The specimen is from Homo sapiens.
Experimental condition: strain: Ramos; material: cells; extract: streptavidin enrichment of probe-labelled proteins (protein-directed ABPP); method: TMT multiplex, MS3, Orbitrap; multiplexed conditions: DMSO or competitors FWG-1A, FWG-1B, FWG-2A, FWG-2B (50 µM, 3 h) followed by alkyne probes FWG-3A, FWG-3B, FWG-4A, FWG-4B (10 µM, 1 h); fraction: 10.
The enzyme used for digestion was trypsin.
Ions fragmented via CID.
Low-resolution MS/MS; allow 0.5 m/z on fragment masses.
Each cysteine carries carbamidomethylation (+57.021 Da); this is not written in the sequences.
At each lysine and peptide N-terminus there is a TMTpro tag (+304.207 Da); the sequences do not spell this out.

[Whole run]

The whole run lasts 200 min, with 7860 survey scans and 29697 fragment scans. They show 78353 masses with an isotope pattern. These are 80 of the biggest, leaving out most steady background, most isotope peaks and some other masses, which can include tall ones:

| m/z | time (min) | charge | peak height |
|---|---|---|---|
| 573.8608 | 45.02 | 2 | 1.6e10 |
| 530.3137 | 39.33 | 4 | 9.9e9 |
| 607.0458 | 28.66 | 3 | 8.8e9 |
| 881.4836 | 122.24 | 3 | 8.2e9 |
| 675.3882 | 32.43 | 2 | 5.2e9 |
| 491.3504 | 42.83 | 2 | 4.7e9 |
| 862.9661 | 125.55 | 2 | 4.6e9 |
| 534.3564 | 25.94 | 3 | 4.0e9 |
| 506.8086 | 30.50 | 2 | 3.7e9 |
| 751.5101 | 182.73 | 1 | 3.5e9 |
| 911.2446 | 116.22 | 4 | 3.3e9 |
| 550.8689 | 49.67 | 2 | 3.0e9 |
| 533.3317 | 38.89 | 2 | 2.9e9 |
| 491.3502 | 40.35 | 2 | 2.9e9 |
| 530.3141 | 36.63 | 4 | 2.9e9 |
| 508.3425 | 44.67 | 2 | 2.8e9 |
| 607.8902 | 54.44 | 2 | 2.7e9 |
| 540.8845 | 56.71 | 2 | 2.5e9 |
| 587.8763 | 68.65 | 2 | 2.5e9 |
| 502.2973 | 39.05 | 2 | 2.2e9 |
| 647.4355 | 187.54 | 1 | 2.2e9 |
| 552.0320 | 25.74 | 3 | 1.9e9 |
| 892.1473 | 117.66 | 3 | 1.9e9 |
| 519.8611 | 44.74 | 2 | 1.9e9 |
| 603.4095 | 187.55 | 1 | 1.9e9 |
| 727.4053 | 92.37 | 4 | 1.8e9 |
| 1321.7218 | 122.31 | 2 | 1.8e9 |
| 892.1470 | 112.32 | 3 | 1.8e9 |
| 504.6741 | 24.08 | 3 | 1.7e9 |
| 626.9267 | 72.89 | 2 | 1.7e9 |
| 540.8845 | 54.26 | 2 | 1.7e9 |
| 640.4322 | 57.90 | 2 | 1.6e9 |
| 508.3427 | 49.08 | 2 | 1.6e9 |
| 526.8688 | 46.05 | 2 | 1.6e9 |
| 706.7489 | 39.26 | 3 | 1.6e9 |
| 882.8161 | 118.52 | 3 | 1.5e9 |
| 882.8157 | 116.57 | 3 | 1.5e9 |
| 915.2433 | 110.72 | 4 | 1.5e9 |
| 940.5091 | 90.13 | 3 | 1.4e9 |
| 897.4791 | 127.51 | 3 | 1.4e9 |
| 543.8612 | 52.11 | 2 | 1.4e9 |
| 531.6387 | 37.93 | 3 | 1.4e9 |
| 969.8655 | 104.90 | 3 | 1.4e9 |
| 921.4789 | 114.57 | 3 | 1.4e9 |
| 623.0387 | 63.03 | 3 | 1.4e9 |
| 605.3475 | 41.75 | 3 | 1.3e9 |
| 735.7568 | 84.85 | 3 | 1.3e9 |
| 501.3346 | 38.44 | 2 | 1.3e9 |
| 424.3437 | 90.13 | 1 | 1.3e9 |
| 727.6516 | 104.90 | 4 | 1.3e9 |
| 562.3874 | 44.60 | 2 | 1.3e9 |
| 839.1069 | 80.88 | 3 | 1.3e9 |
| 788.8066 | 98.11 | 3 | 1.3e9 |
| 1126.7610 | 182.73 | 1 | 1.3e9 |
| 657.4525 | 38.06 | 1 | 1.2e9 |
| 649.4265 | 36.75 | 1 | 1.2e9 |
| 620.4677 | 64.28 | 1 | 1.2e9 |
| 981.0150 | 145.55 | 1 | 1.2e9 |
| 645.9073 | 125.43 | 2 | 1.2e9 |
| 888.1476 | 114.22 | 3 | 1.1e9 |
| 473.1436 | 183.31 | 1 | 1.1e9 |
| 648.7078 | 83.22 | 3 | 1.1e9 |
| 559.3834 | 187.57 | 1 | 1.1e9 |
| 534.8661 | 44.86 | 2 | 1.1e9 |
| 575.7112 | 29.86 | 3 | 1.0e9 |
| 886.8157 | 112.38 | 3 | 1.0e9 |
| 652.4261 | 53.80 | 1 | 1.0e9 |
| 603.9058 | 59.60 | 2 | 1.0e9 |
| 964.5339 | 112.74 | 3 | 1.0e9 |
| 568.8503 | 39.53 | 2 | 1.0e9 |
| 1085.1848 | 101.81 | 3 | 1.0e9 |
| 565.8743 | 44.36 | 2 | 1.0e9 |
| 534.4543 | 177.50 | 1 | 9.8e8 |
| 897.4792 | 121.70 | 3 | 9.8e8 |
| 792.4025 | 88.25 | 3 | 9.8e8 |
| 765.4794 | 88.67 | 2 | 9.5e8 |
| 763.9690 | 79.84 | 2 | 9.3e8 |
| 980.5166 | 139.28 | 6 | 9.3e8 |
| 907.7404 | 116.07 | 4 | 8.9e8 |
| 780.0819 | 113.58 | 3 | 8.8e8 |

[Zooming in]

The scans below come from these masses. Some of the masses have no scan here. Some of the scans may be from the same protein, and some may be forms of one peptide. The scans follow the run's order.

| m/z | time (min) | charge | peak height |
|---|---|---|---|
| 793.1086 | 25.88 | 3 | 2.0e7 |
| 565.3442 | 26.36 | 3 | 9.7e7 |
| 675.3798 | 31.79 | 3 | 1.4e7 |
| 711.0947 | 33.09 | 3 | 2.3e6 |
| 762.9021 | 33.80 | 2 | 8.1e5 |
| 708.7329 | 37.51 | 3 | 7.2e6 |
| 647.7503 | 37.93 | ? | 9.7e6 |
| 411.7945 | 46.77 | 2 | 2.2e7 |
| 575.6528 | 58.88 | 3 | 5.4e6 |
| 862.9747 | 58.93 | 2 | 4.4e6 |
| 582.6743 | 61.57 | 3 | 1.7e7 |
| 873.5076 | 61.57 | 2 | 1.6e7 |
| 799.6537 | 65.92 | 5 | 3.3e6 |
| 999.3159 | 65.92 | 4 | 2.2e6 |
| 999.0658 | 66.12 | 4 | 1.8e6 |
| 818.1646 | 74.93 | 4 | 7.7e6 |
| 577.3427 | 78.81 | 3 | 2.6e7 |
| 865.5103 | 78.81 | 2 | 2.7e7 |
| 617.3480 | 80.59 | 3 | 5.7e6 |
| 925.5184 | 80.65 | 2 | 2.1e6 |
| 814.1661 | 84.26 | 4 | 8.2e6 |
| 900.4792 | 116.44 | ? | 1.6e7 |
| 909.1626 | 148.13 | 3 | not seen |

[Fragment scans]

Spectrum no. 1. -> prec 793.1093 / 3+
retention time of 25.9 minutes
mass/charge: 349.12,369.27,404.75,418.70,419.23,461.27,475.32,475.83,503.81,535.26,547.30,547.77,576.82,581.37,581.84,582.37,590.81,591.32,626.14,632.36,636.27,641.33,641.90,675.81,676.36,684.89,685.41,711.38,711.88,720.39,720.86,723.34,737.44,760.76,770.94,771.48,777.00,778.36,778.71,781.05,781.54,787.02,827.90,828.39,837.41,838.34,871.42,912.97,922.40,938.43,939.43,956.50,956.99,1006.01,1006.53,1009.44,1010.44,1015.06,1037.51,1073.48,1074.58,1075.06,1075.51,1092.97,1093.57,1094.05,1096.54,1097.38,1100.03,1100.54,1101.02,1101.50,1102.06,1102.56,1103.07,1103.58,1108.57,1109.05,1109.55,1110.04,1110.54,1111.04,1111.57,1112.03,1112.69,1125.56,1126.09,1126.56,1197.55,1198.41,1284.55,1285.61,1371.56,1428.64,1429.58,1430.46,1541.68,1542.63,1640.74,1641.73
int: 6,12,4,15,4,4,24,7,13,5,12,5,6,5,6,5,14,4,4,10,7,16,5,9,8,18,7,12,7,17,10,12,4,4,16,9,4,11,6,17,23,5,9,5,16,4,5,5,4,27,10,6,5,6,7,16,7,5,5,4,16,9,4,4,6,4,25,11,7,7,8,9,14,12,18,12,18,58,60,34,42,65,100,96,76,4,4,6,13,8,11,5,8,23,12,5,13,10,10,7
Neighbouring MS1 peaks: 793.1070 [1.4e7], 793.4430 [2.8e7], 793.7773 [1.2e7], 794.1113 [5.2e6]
Peptide call: KVLGSSTSATNSTSVSSR (99%)
Protein: PCNA-associated factor (PCLAF, Q15004)
What each peak is:
349.12,y3
535.26,y5
636.27,y6
723.34,y7
837.41,y8
938.43,y9
1009.44,y10
1096.54,y11
1197.55,y12
1284.55,y13
1371.56,y14
1428.64,y15
1541.68,y16
1640.74,y17
737.44,b1
369.27,b1(2+)
418.70,b2(2+)
475.32,b3(2+)
503.81,b4(2+)
547.30,b5(2+)
641.33,b7(2+)
684.89,b8(2+)
720.39,b9(2+)
770.94,b10(2+)
827.90,b11(2+)
871.42,b12(2+)
1015.06,b15(2+)
1102.06,b17(2+)
711.38,b9-H2O(2+)
912.97,b13-H2O(2+)
956.50,b14-H2O(2+)
1006.01,b15-H2O(2+)
838.34,y8 iso1
939.43,y9 iso1
1010.44,y10 iso1
1097.38,y11 iso1
1198.41,y12 iso1
1285.61,y13 iso1
1429.58,y15 iso1
1542.63,y16 iso1
1641.73,y17 iso1

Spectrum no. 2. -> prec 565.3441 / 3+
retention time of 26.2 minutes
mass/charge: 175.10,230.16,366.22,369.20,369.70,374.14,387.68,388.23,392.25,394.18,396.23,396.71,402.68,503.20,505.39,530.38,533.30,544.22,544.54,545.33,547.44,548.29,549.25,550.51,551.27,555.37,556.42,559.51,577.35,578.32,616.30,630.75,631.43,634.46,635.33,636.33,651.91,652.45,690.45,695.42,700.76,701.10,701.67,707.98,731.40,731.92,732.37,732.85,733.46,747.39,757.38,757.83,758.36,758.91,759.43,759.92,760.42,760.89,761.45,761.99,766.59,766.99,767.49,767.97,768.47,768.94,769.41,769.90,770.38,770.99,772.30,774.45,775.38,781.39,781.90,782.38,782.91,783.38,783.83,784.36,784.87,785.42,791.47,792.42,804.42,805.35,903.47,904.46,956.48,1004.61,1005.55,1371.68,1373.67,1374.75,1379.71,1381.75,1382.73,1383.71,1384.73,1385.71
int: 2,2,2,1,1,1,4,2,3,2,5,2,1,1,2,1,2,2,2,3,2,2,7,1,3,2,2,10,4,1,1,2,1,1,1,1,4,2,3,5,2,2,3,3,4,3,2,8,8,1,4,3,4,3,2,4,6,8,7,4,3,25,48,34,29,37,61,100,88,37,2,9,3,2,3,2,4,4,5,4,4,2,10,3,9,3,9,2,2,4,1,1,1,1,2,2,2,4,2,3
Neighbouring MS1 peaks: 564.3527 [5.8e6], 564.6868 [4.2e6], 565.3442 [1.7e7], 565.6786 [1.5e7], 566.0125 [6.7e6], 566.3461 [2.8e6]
Peptide call: SANLGGVPSKR (90%)
Protein: Thioredoxin reductase-like selenoprotein T (SELENOT, P62341)
What each peak is:
791.47,y4
396.23,y4(2+)
1004.61,y7
651.91,y10(2+)
392.25,b1
577.35,b3
690.45,b4
804.42,b6
903.47,b7
760.42,b10(2+)
774.45,y4-NH3
549.25,a3
578.32,b3 iso1
775.38,y4-NH3 iso1
792.42,y4 iso1
805.35,b6 iso1
904.46,b7 iso1
1005.55,y7 iso1

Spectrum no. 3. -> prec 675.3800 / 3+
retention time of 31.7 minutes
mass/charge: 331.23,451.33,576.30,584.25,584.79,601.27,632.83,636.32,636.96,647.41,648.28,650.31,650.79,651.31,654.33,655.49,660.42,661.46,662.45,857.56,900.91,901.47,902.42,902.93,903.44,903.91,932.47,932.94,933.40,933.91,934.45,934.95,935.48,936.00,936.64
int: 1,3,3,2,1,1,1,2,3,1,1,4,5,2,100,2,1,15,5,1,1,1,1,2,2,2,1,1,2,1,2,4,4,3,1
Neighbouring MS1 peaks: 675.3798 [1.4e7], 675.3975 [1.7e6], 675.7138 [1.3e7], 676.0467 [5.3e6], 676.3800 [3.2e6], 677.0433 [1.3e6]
Peptide call: M[+15.9949]RPNTSCPVPIK (75%)
Protein: Transcription regulator protein BACH2 (BACH2, Q9BYV9), if the peptide is right
What each peak is:
451.33,y1
661.46,y3
662.45,y3 iso1

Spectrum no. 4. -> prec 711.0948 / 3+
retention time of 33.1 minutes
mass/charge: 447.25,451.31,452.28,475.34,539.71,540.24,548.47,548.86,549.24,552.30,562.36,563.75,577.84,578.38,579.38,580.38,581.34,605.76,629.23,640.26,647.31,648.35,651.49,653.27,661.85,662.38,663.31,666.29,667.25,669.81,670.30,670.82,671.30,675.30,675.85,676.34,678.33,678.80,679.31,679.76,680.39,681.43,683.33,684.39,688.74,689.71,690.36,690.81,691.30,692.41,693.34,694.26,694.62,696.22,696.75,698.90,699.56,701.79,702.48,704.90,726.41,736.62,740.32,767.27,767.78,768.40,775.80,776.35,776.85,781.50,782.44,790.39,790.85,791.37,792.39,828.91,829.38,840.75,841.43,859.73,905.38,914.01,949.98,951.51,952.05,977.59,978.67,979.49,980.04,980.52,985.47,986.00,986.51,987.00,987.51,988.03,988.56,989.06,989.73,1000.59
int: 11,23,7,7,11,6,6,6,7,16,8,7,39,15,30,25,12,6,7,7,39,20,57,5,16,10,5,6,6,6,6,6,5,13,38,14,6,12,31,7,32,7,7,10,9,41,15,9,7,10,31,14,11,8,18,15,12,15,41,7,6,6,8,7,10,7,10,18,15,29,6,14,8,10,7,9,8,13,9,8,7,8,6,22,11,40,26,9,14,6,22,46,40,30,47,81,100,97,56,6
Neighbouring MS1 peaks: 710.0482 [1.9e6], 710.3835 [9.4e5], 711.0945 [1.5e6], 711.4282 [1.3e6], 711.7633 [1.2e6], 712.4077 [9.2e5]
Peptide call: GISCKPVTQTK (99%)
Protein: Zinc finger MYM-type protein 6 (ZMYM6, O95789)
What each peak is:
451.31,y1
552.30,y2
680.39,y3
781.50,y4
977.59,y6
828.91,y9(2+)
475.34,b2
562.36,b3
577.84,b5(2+)
675.85,b7(2+)
790.39,b9(2+)
447.25,a2
452.28,y1 iso1
681.43,y3 iso1
782.44,y4 iso1
978.67,y6 iso1

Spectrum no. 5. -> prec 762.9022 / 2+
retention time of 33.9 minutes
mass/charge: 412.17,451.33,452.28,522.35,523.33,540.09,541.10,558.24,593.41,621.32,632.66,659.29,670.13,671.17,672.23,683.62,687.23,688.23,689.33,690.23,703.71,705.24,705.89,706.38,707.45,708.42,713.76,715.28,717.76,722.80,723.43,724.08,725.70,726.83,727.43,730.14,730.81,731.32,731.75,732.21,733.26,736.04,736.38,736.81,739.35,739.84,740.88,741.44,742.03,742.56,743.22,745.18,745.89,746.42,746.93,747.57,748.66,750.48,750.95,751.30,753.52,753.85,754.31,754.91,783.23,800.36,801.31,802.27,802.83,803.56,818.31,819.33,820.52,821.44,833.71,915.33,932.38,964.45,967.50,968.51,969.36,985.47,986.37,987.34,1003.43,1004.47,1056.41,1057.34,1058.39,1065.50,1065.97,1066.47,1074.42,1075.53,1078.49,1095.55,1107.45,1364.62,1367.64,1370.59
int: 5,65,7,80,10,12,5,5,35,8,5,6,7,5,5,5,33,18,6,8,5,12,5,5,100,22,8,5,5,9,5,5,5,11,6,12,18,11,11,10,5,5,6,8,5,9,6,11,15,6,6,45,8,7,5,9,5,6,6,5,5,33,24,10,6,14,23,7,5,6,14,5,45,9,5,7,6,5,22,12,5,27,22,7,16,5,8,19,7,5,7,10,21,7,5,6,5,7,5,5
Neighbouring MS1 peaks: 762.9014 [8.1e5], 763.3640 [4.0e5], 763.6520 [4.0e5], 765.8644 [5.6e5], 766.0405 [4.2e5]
Peptide call: no confident match

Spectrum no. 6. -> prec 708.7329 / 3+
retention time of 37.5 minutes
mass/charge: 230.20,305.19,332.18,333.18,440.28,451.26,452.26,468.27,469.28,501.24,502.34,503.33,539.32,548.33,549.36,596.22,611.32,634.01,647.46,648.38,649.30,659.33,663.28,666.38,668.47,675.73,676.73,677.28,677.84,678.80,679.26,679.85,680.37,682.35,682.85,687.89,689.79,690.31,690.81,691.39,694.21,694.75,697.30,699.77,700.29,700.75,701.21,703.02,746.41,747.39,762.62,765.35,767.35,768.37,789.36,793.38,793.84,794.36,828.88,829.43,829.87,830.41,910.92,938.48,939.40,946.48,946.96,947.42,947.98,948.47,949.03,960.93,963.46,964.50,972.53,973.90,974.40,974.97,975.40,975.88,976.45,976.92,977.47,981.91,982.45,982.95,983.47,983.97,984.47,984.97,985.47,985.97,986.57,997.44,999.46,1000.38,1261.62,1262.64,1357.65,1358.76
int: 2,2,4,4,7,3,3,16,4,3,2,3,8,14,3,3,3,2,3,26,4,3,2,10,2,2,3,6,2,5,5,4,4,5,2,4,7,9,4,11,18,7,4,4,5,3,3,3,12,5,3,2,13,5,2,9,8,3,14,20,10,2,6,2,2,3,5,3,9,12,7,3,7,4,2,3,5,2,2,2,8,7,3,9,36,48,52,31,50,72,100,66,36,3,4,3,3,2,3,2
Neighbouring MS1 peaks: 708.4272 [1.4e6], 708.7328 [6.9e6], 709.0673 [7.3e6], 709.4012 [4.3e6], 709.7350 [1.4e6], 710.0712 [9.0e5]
Peptide call: YAGGNPVCVRPTPK (99%)
Protein: PCNA-associated factor (PCLAF, Q15004)
What each peak is:
451.26,y1
548.33,y2
746.41,y4
1357.65,y9
793.38,y12(2+)
829.43,y13(2+)
468.27,b1
539.32,b2
596.22,b3
767.35,b5
963.46,b7
690.31,b10(2+)
440.28,a1
469.28,b1 iso1
549.36,y2 iso1
747.39,y4 iso1
768.37,b5 iso1
964.50,b7 iso1
1358.76,y9 iso1

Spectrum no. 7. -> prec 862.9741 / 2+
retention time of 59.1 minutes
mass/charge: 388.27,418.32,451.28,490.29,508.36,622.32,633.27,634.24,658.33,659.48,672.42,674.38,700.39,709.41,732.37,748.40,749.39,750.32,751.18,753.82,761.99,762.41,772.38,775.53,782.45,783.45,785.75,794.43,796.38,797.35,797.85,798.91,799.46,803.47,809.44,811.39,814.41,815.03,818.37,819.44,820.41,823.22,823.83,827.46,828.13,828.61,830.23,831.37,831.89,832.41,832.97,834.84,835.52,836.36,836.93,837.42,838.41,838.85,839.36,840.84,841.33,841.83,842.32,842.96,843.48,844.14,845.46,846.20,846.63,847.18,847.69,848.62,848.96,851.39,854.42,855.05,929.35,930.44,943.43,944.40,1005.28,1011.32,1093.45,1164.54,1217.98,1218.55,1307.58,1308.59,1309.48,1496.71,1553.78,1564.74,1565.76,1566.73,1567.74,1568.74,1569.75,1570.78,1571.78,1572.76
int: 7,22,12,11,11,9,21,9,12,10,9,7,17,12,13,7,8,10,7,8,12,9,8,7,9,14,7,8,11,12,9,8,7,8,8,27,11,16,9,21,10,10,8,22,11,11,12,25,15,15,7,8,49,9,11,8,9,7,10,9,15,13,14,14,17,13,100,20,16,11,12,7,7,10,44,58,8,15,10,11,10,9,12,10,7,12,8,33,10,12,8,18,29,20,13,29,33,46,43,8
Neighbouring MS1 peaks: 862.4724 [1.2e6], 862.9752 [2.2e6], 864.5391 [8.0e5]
Peptide call: LGSGYFSSNGK (90%)
Protein: Cell division cycle-associated protein 2 (CDCA2, Q69YH5)
What each peak is:
451.28,y1
508.36,y2
622.32,y3
709.41,y4
796.38,y5
943.43,y6
1307.58,y10
418.32,b1
782.45,b5
929.35,b6
490.29,y2-H2O

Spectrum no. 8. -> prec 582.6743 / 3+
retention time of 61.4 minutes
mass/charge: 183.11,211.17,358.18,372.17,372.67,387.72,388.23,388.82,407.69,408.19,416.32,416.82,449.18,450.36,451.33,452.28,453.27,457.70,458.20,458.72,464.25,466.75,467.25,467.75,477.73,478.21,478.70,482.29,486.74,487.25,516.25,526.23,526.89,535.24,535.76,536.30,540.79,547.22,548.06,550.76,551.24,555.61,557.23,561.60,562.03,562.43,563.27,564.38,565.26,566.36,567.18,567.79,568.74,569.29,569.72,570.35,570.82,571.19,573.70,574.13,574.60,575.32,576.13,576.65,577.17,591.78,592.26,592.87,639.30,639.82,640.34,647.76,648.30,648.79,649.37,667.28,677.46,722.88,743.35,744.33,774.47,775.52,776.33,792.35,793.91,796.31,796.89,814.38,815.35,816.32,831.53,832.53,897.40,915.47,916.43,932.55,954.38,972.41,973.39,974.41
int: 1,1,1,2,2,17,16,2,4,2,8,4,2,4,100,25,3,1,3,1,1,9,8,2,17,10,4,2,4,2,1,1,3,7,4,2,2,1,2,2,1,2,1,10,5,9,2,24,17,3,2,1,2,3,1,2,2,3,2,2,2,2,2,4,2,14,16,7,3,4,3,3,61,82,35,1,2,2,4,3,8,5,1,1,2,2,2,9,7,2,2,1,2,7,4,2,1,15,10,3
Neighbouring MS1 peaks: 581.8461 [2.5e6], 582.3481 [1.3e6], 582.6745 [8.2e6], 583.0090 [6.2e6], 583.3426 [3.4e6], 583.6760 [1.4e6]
Peptide call: M[+15.9949]QYATGPLLK (99%)
Protein: Thioredoxin reductase-like selenoprotein T (SELENOT, P62341)
What each peak is:
451.33,y1
564.38,y2
774.47,y4
387.72,y4(2+)
416.32,y5(2+)
466.75,y6(2+)
743.35,b3
814.38,b4
915.47,b5
972.41,b6
486.74,b6(2+)
535.24,b7(2+)
592.26,b8(2+)
648.79,b9(2+)
477.73,b6-H2O(2+)
775.52,y4 iso1
916.43,b5 iso1
973.39,b6 iso1

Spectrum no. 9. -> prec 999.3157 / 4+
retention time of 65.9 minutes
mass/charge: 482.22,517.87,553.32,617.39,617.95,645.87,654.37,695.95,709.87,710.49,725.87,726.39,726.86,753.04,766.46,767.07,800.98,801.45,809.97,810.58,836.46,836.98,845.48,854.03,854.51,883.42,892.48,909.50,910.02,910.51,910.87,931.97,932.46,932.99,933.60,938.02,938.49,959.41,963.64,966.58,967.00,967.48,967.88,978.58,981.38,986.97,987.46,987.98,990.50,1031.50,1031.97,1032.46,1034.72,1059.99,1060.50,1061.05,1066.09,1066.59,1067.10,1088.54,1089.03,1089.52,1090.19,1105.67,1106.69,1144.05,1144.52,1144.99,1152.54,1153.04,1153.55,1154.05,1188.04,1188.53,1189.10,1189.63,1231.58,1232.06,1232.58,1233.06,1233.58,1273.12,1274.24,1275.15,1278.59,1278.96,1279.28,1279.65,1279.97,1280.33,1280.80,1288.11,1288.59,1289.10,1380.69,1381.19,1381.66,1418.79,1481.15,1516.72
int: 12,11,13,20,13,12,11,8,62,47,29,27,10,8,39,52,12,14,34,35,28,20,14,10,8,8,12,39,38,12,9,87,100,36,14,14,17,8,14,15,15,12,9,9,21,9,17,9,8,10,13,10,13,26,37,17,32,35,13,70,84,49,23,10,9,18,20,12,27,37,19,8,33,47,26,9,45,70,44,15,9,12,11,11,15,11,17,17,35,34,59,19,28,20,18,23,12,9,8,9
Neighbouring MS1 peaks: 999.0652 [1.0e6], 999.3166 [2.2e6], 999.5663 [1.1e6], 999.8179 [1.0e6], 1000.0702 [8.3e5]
Peptide call: KILAAQGQLSAQGGAQPSVEAPAAPRPTATQLTR with an M+1 precursor (90%)
Protein: Mitochondrial glutamate carrier 1 (SLC25A22, Q9H936)
What each peak is:
883.42,y17(2+)
932.46,y18(2+)
1031.50,y20(2+)
1060.50,y21(2+)
1089.03,y22(2+)
1153.04,y23(2+)
1188.53,y24(2+)
1232.06,y25(2+)
1288.11,y26(2+)
1380.69,y28(2+)
963.64,b3
1034.72,b4
517.87,b4(2+)
617.39,b6(2+)
709.87,b8(2+)
766.46,b9(2+)
809.97,b10(2+)
909.50,b12(2+)
966.58,b14(2+)
1066.09,b16(2+)
1105.67,b5 or b17-H2O(2+)

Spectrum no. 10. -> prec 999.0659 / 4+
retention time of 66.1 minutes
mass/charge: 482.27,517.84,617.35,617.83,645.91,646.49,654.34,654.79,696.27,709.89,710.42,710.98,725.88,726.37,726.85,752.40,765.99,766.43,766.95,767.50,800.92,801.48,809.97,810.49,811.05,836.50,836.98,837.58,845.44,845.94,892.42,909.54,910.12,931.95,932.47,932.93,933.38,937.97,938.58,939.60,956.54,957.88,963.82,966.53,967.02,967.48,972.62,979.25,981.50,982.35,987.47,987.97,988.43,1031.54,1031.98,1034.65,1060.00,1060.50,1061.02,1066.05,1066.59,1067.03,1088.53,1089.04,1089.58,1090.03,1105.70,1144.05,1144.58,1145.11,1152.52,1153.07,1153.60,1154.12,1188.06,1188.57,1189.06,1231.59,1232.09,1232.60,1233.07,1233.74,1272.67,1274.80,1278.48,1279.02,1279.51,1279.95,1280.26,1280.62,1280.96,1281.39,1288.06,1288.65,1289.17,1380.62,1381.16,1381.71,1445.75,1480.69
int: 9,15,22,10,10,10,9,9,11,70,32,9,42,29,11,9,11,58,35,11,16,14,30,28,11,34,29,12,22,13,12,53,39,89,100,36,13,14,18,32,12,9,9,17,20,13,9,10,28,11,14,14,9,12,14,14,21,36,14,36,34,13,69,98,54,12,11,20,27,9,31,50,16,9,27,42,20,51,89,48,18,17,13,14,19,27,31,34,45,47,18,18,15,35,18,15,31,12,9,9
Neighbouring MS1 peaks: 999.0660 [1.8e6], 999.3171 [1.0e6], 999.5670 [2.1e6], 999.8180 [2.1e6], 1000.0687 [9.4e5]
Peptide call: KILAAQGQLSAQGGAQPSVEAPAAPRPTATQLTR (90%)
Protein: Mitochondrial glutamate carrier 1 (SLC25A22, Q9H936)
What each peak is:
932.47,y18(2+)
1031.54,y20(2+)
1060.50,y21(2+)
1089.04,y22(2+)
1153.07,y23(2+)
1188.57,y24(2+)
1232.09,y25(2+)
1288.65,y26(2+)
1381.16,y28(2+)
1034.65,b4
517.84,b4(2+)
645.91,b7(2+)
709.89,b8(2+)
766.43,b9(2+)
809.97,b10(2+)
909.54,b12(2+)
966.53,b14(2+)
1066.05,b16(2+)
963.82,b3 or y29(3+)
1105.70,b5 or b17-H2O(2+)

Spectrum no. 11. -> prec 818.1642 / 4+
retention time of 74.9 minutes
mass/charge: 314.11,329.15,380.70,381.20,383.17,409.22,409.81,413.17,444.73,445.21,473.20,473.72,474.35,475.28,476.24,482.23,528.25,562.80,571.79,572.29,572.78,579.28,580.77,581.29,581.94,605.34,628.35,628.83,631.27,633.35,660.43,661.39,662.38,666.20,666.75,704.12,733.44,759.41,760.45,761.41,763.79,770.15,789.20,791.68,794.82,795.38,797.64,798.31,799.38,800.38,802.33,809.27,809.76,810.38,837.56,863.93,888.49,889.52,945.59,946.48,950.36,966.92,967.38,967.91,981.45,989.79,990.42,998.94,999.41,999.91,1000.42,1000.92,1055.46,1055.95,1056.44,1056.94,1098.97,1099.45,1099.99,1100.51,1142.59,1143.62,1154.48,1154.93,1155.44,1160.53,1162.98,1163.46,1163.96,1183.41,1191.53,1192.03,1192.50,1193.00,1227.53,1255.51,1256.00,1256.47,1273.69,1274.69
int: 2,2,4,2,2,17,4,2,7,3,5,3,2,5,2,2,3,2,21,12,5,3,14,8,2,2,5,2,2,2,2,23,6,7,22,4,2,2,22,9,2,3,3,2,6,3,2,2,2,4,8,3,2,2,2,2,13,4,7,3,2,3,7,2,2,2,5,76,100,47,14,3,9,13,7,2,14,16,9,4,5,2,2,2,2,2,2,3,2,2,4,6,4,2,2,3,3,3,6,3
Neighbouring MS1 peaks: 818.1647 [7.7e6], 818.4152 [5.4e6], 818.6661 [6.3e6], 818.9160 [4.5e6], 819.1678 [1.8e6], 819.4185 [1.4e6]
Peptide call: GLWVGAGQSLPSSQAYSHGGLM[+15.9949]ADHLPGR (99%)
Protein: Transcription regulator protein BACH2 (BACH2, Q9BYV9)
What each peak is:
579.28,y5
999.41,y19(2+)
1055.95,y20(2+)
1099.45,y21(2+)
1191.53,y23(2+)
475.28,b2
661.39,b3
760.45,b4
409.22,b5(2+)
888.49,b6
945.59,b7
580.77,b9(2+)
1273.69,b10
1142.59,b9-H2O
476.24,b2 iso1
662.38,b3 iso1
761.41,b4 iso1
889.52,b6 iso1
946.48,b7 iso1
1274.69,b10 iso1

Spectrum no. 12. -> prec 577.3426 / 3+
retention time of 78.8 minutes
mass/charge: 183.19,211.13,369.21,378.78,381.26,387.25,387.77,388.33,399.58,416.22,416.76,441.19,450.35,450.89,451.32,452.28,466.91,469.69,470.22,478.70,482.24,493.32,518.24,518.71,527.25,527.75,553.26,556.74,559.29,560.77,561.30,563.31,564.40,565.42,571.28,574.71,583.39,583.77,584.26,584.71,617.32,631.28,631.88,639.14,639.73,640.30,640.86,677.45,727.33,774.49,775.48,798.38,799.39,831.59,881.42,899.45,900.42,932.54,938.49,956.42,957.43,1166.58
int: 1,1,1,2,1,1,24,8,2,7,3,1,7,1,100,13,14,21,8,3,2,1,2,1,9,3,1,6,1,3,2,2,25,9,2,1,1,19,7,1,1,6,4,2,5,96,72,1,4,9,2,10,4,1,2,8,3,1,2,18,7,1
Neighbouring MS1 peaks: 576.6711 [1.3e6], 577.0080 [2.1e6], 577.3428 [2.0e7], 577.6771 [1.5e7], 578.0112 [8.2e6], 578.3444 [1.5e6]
Against scan 8, this peptide measures about 16.00 Da lighter. Recurring here: scan 8's y1, y2, y4, y4(2+), y5(2+) and y6(2+). Shifted by that mass, divided by the ion's charge: that scan's b3 to 727.33, b4 to 798.38, b5 to 899.45, b6 to 956.42, b6(2+) to 478.70.
Peptide call: MQYATGPLLK (99%)
Protein: Thioredoxin reductase-like selenoprotein T (SELENOT, P62341)
What each peak is:
451.32,y1
564.40,y2
774.49,y4
387.77,y4(2+)
416.22,y5(2+)
466.91,y6(2+)
727.33,b3
798.38,b4
899.45,b5
450.35,b5(2+)
956.42,b6
478.70,b6(2+)
527.25,b7(2+)
640.30,b9(2+)
469.69,b6-H2O(2+)
631.28,b9-H2O(2+)
583.77,b8(2+) or y8(2+)
452.28,y1 iso1
565.42,y2 iso1
775.48,y4 iso1
799.39,b4 iso1
900.42,b5 iso1
957.43,b6 iso1

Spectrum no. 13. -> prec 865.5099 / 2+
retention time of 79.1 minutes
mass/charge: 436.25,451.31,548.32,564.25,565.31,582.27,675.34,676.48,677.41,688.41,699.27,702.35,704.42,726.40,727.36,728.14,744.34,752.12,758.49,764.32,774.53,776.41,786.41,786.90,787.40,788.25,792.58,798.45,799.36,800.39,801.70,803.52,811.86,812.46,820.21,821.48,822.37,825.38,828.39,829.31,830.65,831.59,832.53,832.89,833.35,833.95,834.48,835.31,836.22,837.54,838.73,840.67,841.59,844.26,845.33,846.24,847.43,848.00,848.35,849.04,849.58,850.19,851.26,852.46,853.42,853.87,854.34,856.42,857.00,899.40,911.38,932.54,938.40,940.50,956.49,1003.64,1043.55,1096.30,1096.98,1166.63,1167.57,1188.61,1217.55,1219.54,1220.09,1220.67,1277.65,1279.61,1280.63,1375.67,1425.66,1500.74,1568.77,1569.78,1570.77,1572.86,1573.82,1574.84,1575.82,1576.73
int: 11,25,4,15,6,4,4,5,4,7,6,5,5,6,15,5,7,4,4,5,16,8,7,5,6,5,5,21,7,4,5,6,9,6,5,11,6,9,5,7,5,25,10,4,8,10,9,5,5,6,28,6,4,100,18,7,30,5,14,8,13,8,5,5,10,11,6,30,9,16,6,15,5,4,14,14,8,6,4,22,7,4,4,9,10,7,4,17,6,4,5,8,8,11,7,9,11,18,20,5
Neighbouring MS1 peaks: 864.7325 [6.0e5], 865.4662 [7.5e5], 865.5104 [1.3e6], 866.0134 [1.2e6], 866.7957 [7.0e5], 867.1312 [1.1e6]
Same neutral mass as scan 12, at another charge and at about the same time. The peaks in common include scan 12's b3, b4, b5, b6, y1 and y4.
Peptide call: MQYATGPLLK (99%)
Protein: Thioredoxin reductase-like selenoprotein T (SELENOT, P62341)
What each peak is:
451.31,y1
774.53,y4
831.59,y5
932.54,y6
1003.64,y7
436.25,b1
727.36,b3
798.45,b4
899.40,b5
956.49,b6
1279.61,b9
938.40,b6-H2O
699.27,a3
564.25,b2 or y2
1166.63,b8 or y8
856.42,precursor-H2O(2+)
799.36,b4 iso1
832.53,y5 iso1
1280.63,b9 iso1

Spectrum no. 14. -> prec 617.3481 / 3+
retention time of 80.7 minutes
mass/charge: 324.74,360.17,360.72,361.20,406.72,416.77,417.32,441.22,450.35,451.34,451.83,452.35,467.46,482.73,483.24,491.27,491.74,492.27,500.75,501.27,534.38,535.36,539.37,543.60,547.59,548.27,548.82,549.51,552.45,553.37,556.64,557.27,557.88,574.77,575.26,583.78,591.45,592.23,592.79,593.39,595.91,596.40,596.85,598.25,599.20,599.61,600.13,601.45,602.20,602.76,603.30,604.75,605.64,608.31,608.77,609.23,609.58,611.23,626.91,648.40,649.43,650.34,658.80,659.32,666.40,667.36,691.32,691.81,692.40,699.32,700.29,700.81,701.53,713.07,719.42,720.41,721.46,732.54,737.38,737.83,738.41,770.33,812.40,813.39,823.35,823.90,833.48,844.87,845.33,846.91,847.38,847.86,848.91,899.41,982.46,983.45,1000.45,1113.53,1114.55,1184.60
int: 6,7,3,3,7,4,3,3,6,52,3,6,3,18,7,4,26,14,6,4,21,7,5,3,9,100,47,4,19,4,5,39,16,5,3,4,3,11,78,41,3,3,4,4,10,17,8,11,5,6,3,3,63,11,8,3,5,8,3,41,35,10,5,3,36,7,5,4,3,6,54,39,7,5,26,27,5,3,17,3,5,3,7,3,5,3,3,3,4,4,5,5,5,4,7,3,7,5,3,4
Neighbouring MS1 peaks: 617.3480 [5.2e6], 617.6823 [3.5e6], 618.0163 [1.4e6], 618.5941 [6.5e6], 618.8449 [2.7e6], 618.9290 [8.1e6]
Peptide call: SFCISTLANTK (99%)
Protein: Cell division cycle-associated protein 2 (CDCA2, Q69YH5)
What each peak is:
451.34,y1
552.45,y2
666.40,y3
737.38,y4
539.37,b2
699.32,b3
812.40,b4
899.41,b5
1000.45,b6
1113.53,b7
557.27,b7(2+)
1184.60,b8
592.79,b8(2+)
700.29,b10(2+)
534.38,y2-H2O
719.42,y4-H2O
720.41,y4-NH3
491.74,b6-H2O(2+)
548.27,b7-H2O(2+)
553.37,y2 iso1
667.36,y3 iso1
721.46,y4-NH3 iso1
813.39,b4 iso1
1114.55,b7 iso1

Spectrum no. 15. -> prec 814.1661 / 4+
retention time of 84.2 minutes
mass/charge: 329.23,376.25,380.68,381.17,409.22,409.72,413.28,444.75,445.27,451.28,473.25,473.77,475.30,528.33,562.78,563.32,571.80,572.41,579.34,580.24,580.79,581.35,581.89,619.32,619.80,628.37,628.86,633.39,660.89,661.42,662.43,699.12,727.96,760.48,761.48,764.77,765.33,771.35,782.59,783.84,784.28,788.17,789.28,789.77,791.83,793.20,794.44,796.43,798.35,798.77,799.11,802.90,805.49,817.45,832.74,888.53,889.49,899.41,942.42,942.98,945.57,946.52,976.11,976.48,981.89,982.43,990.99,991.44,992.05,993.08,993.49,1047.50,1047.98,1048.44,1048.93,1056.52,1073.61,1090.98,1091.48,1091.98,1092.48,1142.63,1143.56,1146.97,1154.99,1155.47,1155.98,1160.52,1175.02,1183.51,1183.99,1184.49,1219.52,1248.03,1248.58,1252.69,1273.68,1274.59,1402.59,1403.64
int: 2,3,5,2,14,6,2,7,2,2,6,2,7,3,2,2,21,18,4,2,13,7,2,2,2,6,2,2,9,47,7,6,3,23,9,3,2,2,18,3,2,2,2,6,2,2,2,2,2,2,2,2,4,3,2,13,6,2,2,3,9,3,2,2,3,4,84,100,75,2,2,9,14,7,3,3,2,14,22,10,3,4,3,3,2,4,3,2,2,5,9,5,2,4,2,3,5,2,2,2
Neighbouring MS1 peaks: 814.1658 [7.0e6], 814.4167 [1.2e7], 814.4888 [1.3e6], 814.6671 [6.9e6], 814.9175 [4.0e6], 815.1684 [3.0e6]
Against scan 11, this peptide measures about 15.99 Da lighter. The peaks in common include scan 11's b3, b4, b5(2+), b6, b7, b9(2+), b10 and y5. Moved by the same mass, divided by the ion's charge: scan 11's y19(2+) to 991.44, y20(2+) to 1047.98, y21(2+) to 1091.48, y23(2+) to 1183.99.
Peptide call: GLWVGAGQSLPSSQAYSHGGLMADHLPGR (99%)
Protein: Transcription regulator protein BACH2 (BACH2, Q9BYV9)
What each peak is:
329.23,y3
579.34,y5
765.33,y7
942.42,y18(2+)
991.44,y19(2+)
1047.98,y20(2+)
1091.48,y21(2+)
1183.99,y23(2+)
475.30,b2
661.42,b3
760.48,b4
817.45,b5
409.22,b5(2+)
888.53,b6
945.57,b7
580.79,b9(2+)
1273.68,b10
782.59,y15-H2O(2+)
1142.63,b9-H2O
580.24,y5 iso1
662.43,b3 iso1
761.48,b4 iso1
889.49,b6 iso1
946.52,b7 iso1
1143.56,b9-H2O iso1
1274.59,b10 iso1

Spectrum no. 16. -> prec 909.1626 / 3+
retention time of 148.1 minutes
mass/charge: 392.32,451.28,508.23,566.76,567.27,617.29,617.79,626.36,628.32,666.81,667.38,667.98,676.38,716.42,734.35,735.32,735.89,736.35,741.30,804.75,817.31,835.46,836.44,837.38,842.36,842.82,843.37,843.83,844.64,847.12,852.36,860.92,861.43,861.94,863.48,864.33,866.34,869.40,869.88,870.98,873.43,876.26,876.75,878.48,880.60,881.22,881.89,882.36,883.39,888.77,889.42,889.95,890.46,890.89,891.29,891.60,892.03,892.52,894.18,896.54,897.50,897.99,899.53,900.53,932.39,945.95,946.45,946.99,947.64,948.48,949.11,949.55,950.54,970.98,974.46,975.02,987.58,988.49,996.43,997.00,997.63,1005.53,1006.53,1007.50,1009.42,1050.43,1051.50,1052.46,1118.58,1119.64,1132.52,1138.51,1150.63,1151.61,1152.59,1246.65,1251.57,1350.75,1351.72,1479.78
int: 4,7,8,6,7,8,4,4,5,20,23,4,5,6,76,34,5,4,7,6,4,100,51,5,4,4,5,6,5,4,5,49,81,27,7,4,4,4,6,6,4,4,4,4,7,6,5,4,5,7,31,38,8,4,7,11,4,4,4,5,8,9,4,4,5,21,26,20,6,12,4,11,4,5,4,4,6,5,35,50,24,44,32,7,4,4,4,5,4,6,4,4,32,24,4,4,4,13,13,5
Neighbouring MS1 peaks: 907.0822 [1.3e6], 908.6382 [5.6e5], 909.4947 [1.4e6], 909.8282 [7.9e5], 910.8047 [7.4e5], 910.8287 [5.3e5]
Peptide call: SPLNFSTVTVEQLGITPESFVR (99%)
Protein: Cell division cycle-associated protein 2 (CDCA2, Q69YH5)
What each peak is:
508.23,y4
734.35,y6
835.46,y7
948.48,y8
1005.53,y9
1118.58,y10
1246.65,y11
392.32,b1
716.42,b4
863.48,b5
1150.63,b8
1350.75,b10
1479.78,b11
861.43,b13(2+)
889.95,b14(2+)
946.45,b15(2+)
997.00,b16(2+)
735.32,y6 iso1
836.44,y7 iso1
864.33,b5 iso1
1006.53,y9 iso1
1151.61,b8 iso1
1351.72,b10 iso1

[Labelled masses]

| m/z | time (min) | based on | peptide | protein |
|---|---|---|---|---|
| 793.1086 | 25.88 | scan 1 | KVLGSSTSATNSTSVSSR | PCLAF |
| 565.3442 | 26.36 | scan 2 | SANLGGVPSKR | SELENOT |
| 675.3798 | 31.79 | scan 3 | M[+15.9949]RPNTSCPVPIK (uncertain) | BACH2, if the peptide is right |
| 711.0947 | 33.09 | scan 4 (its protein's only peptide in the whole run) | GISCKPVTQTK | ZMYM6 (rests on one peptide) |
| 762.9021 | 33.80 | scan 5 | unassigned | - |
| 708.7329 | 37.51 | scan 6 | YAGGNPVCVRPTPK | PCLAF |
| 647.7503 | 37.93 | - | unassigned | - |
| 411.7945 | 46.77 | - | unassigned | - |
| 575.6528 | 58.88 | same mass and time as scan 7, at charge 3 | LGSGYFSSNGK | CDCA2 |
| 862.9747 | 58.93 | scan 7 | LGSGYFSSNGK | CDCA2 |
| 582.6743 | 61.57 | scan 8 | M[+15.9949]QYATGPLLK | SELENOT |
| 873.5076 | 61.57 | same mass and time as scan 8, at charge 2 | M[+15.9949]QYATGPLLK | SELENOT |
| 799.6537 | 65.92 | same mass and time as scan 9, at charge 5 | KILAAQGQLSAQGGAQPSVEAPAAPRPTATQLTR with an M+1 precursor | SLC25A22 |
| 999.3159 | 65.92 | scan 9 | KILAAQGQLSAQGGAQPSVEAPAAPRPTATQLTR with an M+1 precursor | SLC25A22 |
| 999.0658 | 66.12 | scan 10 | KILAAQGQLSAQGGAQPSVEAPAAPRPTATQLTR | SLC25A22 |
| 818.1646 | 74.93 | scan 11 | GLWVGAGQSLPSSQAYSHGGLM[+15.9949]ADHLPGR | BACH2 |
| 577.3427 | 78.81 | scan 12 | MQYATGPLLK | SELENOT |
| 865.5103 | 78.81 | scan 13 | MQYATGPLLK | SELENOT |
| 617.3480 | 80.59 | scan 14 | SFCISTLANTK | CDCA2 |
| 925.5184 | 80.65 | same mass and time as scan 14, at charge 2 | SFCISTLANTK | CDCA2 |
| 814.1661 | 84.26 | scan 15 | GLWVGAGQSLPSSQAYSHGGLMADHLPGR | BACH2 |
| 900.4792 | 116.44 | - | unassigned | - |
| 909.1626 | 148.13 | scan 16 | SPLNFSTVTVEQLGITPESFVR | CDCA2 |

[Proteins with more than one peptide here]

- Scans 1 and 6: 2 peptides of PCNA-associated factor (PCLAF, Q15004). These scans cover residues 24-41 and 47-60 of its 111 residues.
- Scans 2, 8, 12 and 13: 2 peptides of Thioredoxin reductase-like selenoprotein T (SELENOT, P62341). These scans cover residues 20-30 and 33-42 of its 195 residues.
- Scans 7, 14 and 16: 3 peptides of Cell division cycle-associated protein 2 (CDCA2, Q69YH5). These scans cover residues 53-74, 612-622 and 977-987 of its 1023 residues.